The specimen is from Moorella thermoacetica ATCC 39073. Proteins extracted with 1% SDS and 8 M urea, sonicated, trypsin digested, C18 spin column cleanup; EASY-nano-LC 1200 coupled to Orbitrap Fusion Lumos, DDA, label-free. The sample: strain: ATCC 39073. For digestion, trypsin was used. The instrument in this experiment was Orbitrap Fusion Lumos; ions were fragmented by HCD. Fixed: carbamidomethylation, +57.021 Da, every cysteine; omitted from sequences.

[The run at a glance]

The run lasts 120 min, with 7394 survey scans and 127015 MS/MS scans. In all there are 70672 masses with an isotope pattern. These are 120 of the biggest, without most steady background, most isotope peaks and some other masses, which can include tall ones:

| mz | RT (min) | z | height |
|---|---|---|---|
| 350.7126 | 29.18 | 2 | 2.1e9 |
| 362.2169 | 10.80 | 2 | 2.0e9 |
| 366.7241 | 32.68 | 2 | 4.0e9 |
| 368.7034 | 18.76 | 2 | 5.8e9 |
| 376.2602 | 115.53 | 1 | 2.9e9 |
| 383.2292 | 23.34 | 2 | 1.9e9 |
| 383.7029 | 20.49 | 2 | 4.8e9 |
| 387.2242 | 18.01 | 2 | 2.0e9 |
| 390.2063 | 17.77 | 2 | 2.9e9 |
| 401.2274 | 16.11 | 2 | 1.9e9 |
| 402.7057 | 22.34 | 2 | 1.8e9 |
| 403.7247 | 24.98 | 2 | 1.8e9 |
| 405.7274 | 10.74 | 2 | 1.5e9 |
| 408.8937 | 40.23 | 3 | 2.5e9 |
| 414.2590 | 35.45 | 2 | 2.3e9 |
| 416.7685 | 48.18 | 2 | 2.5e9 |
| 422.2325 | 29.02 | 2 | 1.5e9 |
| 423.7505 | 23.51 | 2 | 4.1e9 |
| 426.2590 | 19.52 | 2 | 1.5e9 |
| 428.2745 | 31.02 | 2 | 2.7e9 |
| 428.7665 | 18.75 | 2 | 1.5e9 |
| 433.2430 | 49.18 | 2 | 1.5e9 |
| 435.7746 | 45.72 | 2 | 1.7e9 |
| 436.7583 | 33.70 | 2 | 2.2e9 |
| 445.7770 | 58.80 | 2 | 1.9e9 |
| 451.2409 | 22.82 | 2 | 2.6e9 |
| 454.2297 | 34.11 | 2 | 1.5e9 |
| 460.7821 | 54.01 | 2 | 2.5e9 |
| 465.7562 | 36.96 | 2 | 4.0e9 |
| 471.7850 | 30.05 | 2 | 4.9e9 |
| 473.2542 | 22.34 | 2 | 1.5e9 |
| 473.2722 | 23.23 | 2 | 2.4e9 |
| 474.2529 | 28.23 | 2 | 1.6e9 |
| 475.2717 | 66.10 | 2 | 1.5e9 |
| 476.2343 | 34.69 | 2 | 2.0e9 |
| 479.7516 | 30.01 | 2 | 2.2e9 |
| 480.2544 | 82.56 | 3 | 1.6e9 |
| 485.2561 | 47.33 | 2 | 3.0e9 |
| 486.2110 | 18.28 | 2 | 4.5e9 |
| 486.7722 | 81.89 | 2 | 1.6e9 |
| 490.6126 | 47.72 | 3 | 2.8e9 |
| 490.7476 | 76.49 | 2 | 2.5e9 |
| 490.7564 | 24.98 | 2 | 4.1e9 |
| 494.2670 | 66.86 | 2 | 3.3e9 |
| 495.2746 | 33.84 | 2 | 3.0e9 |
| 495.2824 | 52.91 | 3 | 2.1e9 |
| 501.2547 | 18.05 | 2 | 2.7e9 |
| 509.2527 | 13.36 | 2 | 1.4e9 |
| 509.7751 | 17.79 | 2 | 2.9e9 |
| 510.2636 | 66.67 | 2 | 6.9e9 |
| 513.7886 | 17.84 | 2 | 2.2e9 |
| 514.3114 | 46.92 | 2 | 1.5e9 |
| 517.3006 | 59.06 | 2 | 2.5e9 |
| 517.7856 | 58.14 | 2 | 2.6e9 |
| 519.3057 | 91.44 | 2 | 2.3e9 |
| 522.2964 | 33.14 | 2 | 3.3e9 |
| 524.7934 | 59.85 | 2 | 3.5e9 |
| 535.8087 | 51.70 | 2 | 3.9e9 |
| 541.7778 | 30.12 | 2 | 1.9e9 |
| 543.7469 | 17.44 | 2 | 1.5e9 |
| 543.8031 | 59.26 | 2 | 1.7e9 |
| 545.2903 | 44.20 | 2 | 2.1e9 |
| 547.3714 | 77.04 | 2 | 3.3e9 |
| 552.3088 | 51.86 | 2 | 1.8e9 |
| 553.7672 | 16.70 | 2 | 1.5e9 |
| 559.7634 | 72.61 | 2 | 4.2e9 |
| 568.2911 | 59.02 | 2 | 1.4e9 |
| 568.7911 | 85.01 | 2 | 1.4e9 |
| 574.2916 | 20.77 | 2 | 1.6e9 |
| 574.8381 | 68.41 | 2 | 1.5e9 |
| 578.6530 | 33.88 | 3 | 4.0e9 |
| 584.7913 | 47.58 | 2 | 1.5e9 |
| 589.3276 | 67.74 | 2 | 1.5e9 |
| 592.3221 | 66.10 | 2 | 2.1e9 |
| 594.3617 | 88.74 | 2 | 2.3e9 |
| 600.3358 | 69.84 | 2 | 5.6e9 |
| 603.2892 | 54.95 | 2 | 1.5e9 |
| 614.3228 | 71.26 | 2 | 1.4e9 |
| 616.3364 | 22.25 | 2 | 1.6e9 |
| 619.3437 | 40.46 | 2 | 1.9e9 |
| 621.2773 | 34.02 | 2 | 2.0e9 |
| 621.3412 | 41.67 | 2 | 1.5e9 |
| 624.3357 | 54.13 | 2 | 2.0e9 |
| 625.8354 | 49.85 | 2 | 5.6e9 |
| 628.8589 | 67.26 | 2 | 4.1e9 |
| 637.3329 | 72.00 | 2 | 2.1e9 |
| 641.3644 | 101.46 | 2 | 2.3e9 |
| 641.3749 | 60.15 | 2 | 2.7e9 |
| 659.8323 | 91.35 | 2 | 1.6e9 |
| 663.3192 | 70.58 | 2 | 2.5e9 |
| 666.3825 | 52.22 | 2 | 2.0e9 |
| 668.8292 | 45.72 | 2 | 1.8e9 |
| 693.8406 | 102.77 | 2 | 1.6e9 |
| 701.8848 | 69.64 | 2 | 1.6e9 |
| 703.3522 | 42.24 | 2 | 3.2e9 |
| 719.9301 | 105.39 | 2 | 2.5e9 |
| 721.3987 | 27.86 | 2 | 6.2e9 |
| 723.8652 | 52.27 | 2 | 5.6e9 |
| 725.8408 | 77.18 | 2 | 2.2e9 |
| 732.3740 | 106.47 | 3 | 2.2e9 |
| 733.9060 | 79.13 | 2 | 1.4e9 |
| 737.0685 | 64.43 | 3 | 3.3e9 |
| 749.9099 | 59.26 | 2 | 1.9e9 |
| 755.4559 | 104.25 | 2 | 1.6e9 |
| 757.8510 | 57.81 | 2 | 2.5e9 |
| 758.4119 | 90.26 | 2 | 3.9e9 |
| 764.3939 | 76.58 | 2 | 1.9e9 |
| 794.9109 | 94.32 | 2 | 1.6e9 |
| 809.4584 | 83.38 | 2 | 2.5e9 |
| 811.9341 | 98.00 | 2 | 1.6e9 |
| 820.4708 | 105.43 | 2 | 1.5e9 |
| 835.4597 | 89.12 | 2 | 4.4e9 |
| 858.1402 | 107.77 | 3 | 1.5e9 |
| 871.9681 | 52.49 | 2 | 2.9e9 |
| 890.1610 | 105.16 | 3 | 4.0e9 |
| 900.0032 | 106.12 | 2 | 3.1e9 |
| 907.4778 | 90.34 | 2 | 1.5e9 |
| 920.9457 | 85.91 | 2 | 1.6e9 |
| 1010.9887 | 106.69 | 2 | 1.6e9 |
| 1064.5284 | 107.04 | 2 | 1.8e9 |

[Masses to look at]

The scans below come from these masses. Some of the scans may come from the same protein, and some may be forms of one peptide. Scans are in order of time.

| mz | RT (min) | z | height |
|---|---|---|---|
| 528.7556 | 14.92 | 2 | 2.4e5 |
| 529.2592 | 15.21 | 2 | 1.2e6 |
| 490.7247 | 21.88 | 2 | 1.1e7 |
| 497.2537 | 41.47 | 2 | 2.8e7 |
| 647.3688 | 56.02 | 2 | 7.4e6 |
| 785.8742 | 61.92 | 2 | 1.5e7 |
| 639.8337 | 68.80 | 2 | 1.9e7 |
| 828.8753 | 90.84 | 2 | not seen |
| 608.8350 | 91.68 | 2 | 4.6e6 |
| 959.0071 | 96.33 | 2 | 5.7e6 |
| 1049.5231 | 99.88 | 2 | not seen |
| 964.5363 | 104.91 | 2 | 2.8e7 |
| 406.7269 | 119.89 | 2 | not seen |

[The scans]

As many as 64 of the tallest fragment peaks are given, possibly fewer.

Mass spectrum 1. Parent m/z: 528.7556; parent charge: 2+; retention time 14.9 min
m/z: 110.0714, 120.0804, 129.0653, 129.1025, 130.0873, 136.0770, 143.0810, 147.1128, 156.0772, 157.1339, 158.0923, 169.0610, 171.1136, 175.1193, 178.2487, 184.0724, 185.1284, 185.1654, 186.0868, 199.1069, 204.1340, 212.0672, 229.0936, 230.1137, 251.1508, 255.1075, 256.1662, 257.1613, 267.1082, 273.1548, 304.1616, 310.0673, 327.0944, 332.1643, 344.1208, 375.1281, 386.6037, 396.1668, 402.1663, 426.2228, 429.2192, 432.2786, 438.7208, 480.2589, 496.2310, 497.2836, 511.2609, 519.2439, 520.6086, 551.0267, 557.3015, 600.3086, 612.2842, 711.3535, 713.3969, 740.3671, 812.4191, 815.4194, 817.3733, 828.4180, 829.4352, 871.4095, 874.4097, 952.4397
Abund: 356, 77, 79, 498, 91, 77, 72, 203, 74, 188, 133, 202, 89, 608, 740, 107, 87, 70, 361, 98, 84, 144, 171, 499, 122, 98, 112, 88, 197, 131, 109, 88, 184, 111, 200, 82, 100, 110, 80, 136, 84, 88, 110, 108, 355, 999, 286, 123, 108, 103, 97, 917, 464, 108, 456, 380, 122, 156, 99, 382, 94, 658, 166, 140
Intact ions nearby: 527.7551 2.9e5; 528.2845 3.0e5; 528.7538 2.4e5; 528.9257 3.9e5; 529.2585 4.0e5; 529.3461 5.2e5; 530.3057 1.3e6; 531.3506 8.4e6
Top hit: NNDIAPQER - 0.85
Explained peaks: 175.1193 y1; 304.1616 y2; 600.3086 y5; 713.3969 y6; 828.4180 y7; 229.0936 b2; 344.1208 b3; 158.0923 y1-NH3; 511.2609 y4-H2O; 212.0672 b2-NH3; 327.0944 b3-NH3

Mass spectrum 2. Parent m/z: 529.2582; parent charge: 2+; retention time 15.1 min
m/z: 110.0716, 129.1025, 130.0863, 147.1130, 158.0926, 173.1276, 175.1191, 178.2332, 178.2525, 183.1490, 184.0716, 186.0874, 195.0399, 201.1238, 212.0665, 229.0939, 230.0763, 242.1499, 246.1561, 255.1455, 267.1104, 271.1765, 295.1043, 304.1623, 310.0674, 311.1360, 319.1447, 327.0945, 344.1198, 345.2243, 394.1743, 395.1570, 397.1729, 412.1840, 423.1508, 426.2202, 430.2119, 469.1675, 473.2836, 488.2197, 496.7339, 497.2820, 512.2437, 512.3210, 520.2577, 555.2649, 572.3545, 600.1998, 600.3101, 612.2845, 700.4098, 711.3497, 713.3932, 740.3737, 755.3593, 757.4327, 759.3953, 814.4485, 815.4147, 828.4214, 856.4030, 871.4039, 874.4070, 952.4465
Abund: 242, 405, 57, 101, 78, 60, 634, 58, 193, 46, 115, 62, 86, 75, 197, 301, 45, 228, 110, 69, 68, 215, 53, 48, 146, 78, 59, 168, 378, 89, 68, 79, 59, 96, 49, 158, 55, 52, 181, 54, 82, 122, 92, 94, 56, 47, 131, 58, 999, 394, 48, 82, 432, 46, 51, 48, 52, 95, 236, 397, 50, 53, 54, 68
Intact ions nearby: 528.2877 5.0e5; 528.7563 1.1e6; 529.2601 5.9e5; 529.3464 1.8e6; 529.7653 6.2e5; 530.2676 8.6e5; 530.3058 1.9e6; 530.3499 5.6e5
Top hit: NNDIAPQER via the M+1 peak - 0.99
Explained peaks: 175.1191 y1; 304.1623 y2; 600.3101 y5; 713.3932 y6; 828.4214 y7; 229.0939 b2; 344.1198 b3; 158.0926 y1-NH3; 512.2437 y4-NH3; 212.0665 b2-NH3; 327.0945 b3-NH3; 230.0763 int(ND)

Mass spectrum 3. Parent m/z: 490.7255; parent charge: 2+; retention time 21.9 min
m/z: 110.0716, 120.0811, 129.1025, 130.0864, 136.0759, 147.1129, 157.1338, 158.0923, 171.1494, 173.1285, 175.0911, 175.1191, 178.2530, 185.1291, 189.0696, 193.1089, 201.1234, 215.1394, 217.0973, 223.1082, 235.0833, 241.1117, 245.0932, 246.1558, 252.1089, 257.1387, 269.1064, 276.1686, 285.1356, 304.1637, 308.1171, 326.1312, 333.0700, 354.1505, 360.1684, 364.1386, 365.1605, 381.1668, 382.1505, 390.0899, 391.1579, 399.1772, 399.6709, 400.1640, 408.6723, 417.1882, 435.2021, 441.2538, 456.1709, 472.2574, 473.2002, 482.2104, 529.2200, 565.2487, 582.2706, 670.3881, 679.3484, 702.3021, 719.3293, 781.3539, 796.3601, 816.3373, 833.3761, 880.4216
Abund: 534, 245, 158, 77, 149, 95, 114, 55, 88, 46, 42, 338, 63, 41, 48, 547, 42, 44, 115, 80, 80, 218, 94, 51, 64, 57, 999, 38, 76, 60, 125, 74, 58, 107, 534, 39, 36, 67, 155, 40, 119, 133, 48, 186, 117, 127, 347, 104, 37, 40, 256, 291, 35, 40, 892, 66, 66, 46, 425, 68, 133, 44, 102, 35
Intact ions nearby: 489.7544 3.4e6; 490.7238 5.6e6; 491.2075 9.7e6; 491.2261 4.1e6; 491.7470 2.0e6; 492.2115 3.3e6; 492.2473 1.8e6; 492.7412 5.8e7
Top hit: FNHFMER - 0.99
Explained peaks: 175.1191 y1; 304.1637 y2; 435.2021 y3; 582.2706 y4; 719.3293 y5; 360.1684 y5++; 833.3761 y6; 417.1882 y6++; 399.1772 b3; 158.0923 y1-NH3; 565.2487 y4-NH3; 702.3021 y5-NH3; 408.6723 y6-NH3++; 245.0932 b2-NH3; 381.1668 b3-H2O; 382.1505 b3-NH3; 529.2200 b4-NH3; 482.2104 precursor-NH3++; 252.1089 int(NH); 257.1387 int(HF-CO); 285.1356 int(HF); 110.0716 imm. H; 120.0811 imm. F

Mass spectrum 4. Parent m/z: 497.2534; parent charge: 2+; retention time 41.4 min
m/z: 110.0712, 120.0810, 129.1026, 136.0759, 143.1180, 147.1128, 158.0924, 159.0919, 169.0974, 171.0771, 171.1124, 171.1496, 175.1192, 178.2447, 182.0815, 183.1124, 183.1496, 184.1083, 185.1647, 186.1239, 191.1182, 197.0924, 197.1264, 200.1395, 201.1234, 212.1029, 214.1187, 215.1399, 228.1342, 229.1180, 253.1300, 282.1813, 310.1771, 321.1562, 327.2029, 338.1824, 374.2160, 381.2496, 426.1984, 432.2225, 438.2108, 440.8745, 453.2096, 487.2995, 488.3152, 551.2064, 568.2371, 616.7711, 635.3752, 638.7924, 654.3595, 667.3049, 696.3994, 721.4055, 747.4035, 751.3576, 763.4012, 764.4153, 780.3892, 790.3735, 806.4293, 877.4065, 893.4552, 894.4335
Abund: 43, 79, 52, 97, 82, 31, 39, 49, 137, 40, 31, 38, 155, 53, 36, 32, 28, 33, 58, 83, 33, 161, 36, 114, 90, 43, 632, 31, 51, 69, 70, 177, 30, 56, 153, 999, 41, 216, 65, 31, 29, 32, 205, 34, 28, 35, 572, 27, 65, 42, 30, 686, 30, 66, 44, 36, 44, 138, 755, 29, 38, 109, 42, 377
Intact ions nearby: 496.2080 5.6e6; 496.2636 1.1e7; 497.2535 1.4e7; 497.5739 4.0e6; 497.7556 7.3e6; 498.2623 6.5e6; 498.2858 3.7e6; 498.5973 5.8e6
Top hit: VNLVDDYR - 0.99
Explained peaks: 175.1192 y1; 338.1824 y2; 453.2096 y3; 568.2371 y4; 667.3049 y5; 780.3892 y6; 894.4335 y7; 214.1187 b2; 327.2029 b3; 158.0924 y1-NH3; 321.1562 y2-NH3; 551.2064 y4-NH3; 877.4065 y7-NH3; 197.0924 b2-NH3; 310.1771 b3-NH3; 186.1239 a2; 200.1395 int(NL-CO); 228.1342 int(NL); 136.0759 imm. Y

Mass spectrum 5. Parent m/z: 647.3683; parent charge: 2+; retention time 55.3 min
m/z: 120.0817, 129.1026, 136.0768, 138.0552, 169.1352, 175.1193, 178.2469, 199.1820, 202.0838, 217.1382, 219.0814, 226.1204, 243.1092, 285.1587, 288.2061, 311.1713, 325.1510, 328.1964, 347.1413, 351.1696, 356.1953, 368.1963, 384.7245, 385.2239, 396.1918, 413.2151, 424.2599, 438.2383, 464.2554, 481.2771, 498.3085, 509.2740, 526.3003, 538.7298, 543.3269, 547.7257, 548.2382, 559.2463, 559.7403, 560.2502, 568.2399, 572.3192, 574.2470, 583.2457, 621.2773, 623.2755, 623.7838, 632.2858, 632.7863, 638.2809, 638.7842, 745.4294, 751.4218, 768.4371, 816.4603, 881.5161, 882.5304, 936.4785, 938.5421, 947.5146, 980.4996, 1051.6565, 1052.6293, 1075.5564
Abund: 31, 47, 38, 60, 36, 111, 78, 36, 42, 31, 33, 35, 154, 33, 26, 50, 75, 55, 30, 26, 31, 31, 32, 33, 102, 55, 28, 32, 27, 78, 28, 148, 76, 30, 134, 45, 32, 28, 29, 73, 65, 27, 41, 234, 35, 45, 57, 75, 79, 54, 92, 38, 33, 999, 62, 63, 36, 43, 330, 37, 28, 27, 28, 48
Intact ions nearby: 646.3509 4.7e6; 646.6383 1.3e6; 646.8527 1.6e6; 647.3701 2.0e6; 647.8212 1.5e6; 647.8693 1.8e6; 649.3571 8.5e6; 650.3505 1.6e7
Top hit: AGNLGLPQPSLAR - 0.99
Explained peaks: 175.1193 y1; 543.3269 y5; 768.4371 y7; 384.7245 y7++; 881.5161 y8; 938.5421 y9; 243.1092 b3; 356.1953 b4; 413.2151 b5; 526.3003 b6; 396.1918 b5-NH3; 509.2740 b6-NH3; 328.1964 a4; 498.3085 a6; 226.1204 int(PQ); 285.1587 int(GNL)

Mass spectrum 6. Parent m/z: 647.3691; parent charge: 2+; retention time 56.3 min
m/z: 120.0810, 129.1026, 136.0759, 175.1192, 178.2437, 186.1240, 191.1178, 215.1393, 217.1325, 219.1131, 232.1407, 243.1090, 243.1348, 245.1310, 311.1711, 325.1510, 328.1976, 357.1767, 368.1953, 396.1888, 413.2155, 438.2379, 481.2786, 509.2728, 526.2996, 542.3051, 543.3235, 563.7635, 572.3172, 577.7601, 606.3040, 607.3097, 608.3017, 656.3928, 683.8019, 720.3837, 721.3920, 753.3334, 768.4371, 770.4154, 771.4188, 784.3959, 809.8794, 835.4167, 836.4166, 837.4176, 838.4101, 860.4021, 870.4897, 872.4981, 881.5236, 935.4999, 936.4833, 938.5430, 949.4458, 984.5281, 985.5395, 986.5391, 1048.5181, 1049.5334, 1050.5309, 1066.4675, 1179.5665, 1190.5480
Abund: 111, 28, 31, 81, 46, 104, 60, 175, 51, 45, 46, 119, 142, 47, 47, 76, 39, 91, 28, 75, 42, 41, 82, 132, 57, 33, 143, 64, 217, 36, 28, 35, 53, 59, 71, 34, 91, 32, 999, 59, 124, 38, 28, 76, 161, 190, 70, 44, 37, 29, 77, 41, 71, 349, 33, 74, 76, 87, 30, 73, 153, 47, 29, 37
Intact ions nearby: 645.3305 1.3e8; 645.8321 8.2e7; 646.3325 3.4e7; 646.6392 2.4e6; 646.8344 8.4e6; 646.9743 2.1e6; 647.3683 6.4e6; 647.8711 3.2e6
Same precursor as scan 5. The peaks in common include that scan's b3, b5, b6, y1, y5, y7, y8 and y9.
Top hit: AGNLGLPQPSLAR - 0.99
Explained peaks: 175.1192 y1; 543.3235 y5; 768.4371 y7; 881.5236 y8; 938.5430 y9; 243.1090 b3; 413.2155 b5; 526.2996 b6; 935.4999 b10; 396.1888 b5-NH3; 509.2728 b6-NH3

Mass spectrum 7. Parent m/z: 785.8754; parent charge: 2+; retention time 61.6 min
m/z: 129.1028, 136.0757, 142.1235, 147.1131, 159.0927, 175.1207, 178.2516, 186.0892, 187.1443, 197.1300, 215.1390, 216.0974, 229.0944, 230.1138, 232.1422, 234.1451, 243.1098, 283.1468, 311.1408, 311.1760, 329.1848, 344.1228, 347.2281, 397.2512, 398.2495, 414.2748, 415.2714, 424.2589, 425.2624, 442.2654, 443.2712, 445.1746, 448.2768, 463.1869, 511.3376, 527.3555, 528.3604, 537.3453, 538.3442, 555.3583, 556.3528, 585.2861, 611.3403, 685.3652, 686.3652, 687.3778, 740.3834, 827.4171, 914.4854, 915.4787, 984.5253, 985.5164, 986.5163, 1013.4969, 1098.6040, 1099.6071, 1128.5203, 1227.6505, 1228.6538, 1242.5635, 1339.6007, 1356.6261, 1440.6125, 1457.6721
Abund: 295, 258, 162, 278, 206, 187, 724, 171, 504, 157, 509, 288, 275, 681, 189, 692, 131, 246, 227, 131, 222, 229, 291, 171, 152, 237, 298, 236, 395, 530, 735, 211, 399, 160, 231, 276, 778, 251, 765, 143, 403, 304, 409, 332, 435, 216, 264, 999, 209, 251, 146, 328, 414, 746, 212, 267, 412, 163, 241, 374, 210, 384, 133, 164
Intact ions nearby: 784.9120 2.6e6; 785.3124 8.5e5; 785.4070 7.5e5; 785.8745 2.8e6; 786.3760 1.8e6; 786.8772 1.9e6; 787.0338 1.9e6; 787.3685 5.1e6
Top hit: ITNNDWSEYTISK - 0.99
Explained peaks: 147.1131 y1; 234.1451 y2; 347.2281 y3; 448.2768 y4; 611.3403 y5; 740.3834 y6; 827.4171 y7; 1013.4969 y8; 1128.5203 y9; 1242.5635 y10; 215.1390 b2; 329.1848 b3; 129.1028 y1-H2O; 197.1300 b2-H2O; 311.1760 b3-H2O; 187.1443 a2; 344.1228 int(NND); 136.0757 imm. Y; 159.0927 imm. W

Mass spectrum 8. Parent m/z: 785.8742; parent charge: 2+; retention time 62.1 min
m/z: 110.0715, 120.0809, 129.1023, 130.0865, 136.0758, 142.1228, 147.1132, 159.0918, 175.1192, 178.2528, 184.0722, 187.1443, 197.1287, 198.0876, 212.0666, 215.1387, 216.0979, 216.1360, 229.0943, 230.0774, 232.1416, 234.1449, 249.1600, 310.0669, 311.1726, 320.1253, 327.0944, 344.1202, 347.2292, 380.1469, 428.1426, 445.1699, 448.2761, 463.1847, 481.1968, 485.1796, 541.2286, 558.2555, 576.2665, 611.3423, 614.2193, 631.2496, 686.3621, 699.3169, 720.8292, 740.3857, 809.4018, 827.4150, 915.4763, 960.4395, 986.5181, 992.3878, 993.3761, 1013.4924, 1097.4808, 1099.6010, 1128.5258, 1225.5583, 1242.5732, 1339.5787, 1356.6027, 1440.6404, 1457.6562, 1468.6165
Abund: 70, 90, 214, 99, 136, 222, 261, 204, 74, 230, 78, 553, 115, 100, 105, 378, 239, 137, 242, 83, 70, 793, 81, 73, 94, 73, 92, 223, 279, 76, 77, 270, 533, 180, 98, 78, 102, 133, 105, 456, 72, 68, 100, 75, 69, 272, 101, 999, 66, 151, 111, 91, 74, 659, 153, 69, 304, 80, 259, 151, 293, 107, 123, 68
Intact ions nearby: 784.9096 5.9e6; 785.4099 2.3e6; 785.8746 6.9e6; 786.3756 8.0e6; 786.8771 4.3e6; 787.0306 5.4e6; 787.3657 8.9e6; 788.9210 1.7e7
Same precursor as scan 7 and at about the same time. The peaks in common include scan 7's y3, y4, y5, y6, y7, y8, y9 and y10.
Top hit: ITNNDWSEYTISK - 0.99
Explained peaks: 147.1132 y1; 234.1449 y2; 347.2292 y3; 448.2761 y4; 611.3423 y5; 740.3857 y6; 827.4150 y7; 1013.4924 y8; 1128.5258 y9; 1242.5732 y10; 1356.6027 y11; 1457.6562 y12; 215.1387 b2; 558.2555 b5; 129.1023 y1-H2O; 130.0865 y1-NH3; 216.1360 y2-H2O; 809.4018 y7-H2O; 1225.5583 y10-NH3; 1339.5787 y11-NH3; 1440.6404 y12-NH3; 720.8292 y12-NH3++; 197.1287 b2-H2O; 311.1726 b3-H2O; 541.2286 b5-NH3; 187.1443 a2; 198.0876 int(TN-H2O); 216.0979 int(TN); 229.0943 int(NN); 230.0774 int(ND); 344.1202 int(NND); 380.1469 int(SEY); 445.1699 int(TNND); 481.1968 int(SEYT); 136.0758 imm. Y; 159.0918 imm. W

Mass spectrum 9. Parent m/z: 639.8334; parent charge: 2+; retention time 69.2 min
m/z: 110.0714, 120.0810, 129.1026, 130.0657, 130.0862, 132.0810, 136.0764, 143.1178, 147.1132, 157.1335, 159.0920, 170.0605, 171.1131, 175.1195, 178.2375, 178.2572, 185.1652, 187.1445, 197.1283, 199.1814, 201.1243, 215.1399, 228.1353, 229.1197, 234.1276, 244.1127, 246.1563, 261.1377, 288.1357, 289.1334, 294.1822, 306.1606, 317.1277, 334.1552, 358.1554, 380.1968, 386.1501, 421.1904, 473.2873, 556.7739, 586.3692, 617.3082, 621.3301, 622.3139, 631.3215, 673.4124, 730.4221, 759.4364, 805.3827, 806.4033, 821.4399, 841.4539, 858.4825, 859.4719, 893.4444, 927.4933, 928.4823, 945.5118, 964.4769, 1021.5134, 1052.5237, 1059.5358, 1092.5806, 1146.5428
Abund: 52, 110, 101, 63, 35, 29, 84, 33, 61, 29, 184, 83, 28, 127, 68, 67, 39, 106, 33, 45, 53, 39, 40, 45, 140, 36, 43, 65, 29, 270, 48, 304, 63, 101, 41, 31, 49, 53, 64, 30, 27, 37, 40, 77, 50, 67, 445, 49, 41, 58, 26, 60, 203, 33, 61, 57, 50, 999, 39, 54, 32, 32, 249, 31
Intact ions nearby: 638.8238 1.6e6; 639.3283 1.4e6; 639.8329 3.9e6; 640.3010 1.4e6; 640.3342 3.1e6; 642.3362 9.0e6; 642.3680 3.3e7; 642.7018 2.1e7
Top hit: WFSQGSLNIAR - 0.99
Explained peaks: 175.1195 y1; 246.1563 y2; 473.2873 y4; 586.3692 y5; 730.4221 y7; 858.4825 y8; 945.5118 y9; 1092.5806 y10; 334.1552 b2; 421.1904 b3; 841.4539 y8-NH3; 927.4933 y9-H2O; 928.4823 y9-NH3; 306.1606 a2; 631.3215 precursor-NH3++; 201.1243 int(SL); 228.1353 int(LN); 120.0810 imm. F; 159.0920 imm. W

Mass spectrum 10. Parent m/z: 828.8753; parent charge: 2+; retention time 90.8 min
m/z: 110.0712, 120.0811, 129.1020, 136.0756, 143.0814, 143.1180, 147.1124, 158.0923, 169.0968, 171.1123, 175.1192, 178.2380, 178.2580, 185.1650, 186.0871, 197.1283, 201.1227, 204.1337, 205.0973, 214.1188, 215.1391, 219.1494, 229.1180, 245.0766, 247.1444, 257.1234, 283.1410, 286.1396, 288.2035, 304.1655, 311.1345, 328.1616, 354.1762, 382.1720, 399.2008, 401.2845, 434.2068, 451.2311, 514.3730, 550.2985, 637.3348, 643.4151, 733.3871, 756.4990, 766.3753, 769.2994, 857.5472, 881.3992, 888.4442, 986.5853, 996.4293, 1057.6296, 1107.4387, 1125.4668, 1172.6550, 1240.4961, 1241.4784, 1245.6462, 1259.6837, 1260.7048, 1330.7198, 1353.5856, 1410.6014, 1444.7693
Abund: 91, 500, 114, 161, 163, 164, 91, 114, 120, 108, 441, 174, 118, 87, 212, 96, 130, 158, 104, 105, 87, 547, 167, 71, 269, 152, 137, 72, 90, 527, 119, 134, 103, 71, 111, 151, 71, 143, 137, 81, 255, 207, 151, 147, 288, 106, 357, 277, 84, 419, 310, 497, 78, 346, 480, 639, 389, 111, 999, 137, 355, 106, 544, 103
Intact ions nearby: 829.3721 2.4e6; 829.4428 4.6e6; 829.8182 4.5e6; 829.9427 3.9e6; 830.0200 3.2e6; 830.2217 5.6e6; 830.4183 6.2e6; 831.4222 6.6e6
Top hit: VFGLDEDDESVFER - 0.99
Explained peaks: 175.1192 y1; 451.2311 y3; 550.2985 y4; 637.3348 y5; 766.3753 y6; 881.3992 y7; 996.4293 y8; 1125.4668 y9; 1240.4961 y10; 1410.6014 y12; 247.1444 b2; 304.1655 b3; 1107.4387 b10; 1353.5856 b12; 158.0923 y1-NH3; 434.2068 y3-NH3; 219.1494 a2; 286.1396 int(GLD); 120.0811 imm. F

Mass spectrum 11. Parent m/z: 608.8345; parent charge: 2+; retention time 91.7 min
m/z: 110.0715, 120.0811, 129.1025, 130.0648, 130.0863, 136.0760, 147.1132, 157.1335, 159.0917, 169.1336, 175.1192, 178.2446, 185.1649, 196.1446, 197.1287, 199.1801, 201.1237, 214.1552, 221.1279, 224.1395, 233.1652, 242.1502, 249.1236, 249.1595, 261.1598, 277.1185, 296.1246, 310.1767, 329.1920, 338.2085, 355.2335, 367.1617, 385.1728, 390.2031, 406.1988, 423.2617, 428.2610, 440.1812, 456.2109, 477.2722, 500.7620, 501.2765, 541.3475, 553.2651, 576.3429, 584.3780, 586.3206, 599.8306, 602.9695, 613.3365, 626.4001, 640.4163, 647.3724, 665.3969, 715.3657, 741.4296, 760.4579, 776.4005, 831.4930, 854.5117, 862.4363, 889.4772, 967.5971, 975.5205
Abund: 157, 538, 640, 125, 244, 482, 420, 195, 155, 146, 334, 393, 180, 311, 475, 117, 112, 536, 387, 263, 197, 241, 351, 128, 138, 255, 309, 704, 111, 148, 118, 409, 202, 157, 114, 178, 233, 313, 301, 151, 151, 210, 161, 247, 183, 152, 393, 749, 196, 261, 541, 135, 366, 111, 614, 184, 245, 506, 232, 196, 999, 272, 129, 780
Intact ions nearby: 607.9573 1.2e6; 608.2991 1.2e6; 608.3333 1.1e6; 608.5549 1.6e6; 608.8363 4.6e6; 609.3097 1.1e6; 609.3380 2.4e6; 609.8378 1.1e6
Top hit: QLLFEYIYK - 0.99
Explained peaks: 147.1132 y1; 310.1767 y2; 423.2617 y3; 586.3206 y4; 715.3657 y5; 862.4363 y6; 975.5205 y7; 242.1502 b2; 355.2335 b3; 129.1025 y1-H2O; 130.0863 y1-NH3; 224.1395 b2-H2O; 338.2085 b3-NH3; 613.3365 b5-H2O; 776.4005 b6-H2O; 889.4772 b7-H2O; 214.1552 a2; 599.8306 precursor-H2O++; 233.1652 int(LF-CO); 249.1236 int(FE-CO); 261.1598 int(LF); 277.1185 int(FE); 390.2031 int(LFE); 406.1988 int(EYI); 440.1812 int(FEY); 553.2651 int(LFEY); 120.0811 imm. F; 136.0760 imm. Y

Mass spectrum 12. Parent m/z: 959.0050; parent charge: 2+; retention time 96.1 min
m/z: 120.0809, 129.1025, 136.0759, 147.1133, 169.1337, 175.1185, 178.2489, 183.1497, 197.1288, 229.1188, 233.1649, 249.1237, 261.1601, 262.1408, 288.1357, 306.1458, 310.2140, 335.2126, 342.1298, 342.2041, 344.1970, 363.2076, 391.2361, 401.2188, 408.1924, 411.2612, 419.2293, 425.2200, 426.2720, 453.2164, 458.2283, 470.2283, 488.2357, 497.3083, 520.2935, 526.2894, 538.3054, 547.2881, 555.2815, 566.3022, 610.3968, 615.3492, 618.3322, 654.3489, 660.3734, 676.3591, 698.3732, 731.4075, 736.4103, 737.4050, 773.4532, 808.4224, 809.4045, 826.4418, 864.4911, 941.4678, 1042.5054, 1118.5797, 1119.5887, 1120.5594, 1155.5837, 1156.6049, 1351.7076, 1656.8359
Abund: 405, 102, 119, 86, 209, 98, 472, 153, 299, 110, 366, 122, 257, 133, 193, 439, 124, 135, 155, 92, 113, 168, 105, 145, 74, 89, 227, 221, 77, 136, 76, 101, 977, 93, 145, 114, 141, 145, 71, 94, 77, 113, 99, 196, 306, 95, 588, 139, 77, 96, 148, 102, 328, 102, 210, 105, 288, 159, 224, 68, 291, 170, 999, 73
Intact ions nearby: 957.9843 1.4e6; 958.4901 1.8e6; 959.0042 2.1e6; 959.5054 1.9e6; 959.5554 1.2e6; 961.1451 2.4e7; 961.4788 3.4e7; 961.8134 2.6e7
Top hit: none found

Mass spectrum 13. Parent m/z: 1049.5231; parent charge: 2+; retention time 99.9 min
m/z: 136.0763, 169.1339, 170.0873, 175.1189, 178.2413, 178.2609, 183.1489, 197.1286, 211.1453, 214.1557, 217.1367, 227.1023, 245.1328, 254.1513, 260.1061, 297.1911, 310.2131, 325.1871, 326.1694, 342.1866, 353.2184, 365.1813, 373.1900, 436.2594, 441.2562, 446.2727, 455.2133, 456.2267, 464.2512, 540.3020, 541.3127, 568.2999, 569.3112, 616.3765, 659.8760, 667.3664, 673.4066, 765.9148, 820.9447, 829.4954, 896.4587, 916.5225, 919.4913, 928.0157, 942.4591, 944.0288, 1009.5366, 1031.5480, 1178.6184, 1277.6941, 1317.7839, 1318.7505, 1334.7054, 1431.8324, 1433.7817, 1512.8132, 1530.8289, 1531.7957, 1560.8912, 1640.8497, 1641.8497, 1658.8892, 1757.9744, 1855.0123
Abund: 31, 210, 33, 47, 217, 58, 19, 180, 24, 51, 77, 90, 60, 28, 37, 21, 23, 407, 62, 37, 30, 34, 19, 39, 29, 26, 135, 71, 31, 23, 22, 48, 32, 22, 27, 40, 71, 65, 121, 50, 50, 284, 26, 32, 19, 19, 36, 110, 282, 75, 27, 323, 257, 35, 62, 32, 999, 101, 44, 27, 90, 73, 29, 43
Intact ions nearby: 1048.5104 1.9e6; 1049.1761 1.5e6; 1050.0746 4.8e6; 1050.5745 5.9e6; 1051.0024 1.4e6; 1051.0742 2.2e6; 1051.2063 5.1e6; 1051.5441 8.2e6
Top hit: not identified
Several fragments fit a peptide of similar m/z: MLPVQPVGVFDSGVGGLTVAR [z=2] - 175.1189 y1; 245.1328 b2; 342.1866 b3; 441.2562 b4; 446.2727 y4; 569.3112 b5; 616.3765 y6; 916.5225 y10; 1031.5480 y11; 1178.6184 y12; 1334.7054 y14; 1433.7817 y15; 1530.8289 y16; 1658.8892 y17; 1855.0123 y19

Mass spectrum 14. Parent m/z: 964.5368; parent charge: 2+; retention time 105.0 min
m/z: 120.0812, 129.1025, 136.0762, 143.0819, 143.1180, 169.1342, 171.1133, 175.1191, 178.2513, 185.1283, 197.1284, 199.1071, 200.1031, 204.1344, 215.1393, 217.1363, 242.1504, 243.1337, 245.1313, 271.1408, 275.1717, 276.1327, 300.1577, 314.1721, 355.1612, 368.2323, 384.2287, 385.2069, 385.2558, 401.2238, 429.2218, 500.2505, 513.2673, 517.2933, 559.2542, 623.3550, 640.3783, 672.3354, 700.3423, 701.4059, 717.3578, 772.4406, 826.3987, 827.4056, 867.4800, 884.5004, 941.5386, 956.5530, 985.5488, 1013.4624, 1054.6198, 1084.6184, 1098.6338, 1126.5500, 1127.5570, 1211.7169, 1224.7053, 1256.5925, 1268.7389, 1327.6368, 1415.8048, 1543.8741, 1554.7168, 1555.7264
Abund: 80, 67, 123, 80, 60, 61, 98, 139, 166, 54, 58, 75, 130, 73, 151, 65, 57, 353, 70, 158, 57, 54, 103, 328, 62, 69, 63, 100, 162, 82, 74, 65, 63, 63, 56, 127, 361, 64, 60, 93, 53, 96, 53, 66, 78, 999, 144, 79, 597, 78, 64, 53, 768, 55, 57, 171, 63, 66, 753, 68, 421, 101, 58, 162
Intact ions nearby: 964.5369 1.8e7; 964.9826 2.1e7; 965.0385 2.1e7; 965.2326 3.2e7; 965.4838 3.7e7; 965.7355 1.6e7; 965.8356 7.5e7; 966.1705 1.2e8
Top hit: LEAAQFGILTPFPGTPLR - 0.99
Explained peaks: 175.1191 y1; 385.2558 y3; 640.3783 y6; 884.5004 y8; 985.5488 y9; 1098.6338 y10; 1211.7169 y11; 1268.7389 y12; 1415.8048 y13; 1543.8741 y14; 772.4406 y14++; 243.1337 b2; 314.1721 b3; 385.2069 b4; 513.2673 b5; 717.3578 b7; 368.2323 y3-NH3; 623.3550 y6-NH3; 867.4800 y8-NH3; 215.1393 a2; 143.0819 int(AA); 143.1180 int(GI-CO); 171.1133 int(GI); 199.1071 int(TP); 200.1031 int(AQ); 245.1313 int(PF); 271.1408 int(AAQ); 276.1327 int(QF); 500.2505 int(PFPGT); 120.0812 imm. F

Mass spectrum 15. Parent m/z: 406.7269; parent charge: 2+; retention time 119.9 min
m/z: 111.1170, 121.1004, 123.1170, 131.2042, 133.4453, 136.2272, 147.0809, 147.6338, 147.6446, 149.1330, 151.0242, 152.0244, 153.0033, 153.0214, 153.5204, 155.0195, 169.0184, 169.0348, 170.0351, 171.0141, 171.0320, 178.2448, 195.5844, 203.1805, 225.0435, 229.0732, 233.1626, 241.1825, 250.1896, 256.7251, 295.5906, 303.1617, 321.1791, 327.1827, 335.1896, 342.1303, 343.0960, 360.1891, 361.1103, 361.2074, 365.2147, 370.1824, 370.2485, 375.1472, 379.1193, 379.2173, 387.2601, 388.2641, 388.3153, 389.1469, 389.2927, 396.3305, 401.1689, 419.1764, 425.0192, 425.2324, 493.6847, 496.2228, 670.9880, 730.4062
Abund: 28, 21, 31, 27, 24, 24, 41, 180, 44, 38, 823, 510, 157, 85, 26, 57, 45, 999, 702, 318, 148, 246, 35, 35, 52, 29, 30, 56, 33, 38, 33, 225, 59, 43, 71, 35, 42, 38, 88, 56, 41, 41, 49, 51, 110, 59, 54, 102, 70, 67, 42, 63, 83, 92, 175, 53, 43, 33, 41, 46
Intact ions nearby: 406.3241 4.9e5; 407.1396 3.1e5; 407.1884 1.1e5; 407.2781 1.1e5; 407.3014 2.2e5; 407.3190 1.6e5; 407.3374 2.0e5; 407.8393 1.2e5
Top hit: unknown

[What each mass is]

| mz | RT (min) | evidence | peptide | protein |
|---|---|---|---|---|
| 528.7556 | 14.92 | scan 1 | NNDIAPQER | Transcriptional regulator, DeoR family (Q2RKM2) |
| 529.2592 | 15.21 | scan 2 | NNDIAPQER via the M+1 peak | Transcriptional regulator, DeoR family (Q2RKM2) |
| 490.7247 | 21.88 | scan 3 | FNHFMER | Radical SAM (Q2RK91) |
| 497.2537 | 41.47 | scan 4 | VNLVDDYR | Radical SAM (Q2RK91) |
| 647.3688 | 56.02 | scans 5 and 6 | AGNLGLPQPSLAR | Radical SAM (Q2RK91) |
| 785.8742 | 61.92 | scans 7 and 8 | ITNNDWSEYTISK | Radical SAM (Q2RK91) |
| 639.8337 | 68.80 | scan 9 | WFSQGSLNIAR | Radical SAM (Q2RK91) |
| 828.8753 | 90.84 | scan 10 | VFGLDEDDESVFER | Radical SAM (Q2RK91) |
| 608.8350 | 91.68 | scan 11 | QLLFEYIYK | Transcriptional regulator, DeoR family (Q2RKM2) |
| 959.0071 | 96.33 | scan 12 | no label | - |
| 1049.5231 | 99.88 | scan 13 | no label | - |
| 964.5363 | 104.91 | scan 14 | LEAAQFGILTPFPGTPLR | Radical SAM (Q2RK91) |
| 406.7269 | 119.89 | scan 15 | no label | - |

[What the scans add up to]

- Scans 1, 2 and 11: 2 peptides of Transcriptional regulator, DeoR family (Moth_0698, Q2RKM2). These scans cover residues 10-18 and 20-28 of its 266 residues.
- Scans 3, 4, 5, 6, 7, 8, 9, 10 and 14: 7 peptides of Radical SAM (Moth_0831, Q2RK91). These scans cover residues 236-246, 281-288, 306-319, 329-346, 355-367, 422-428 and 431-443 of its 444 residues.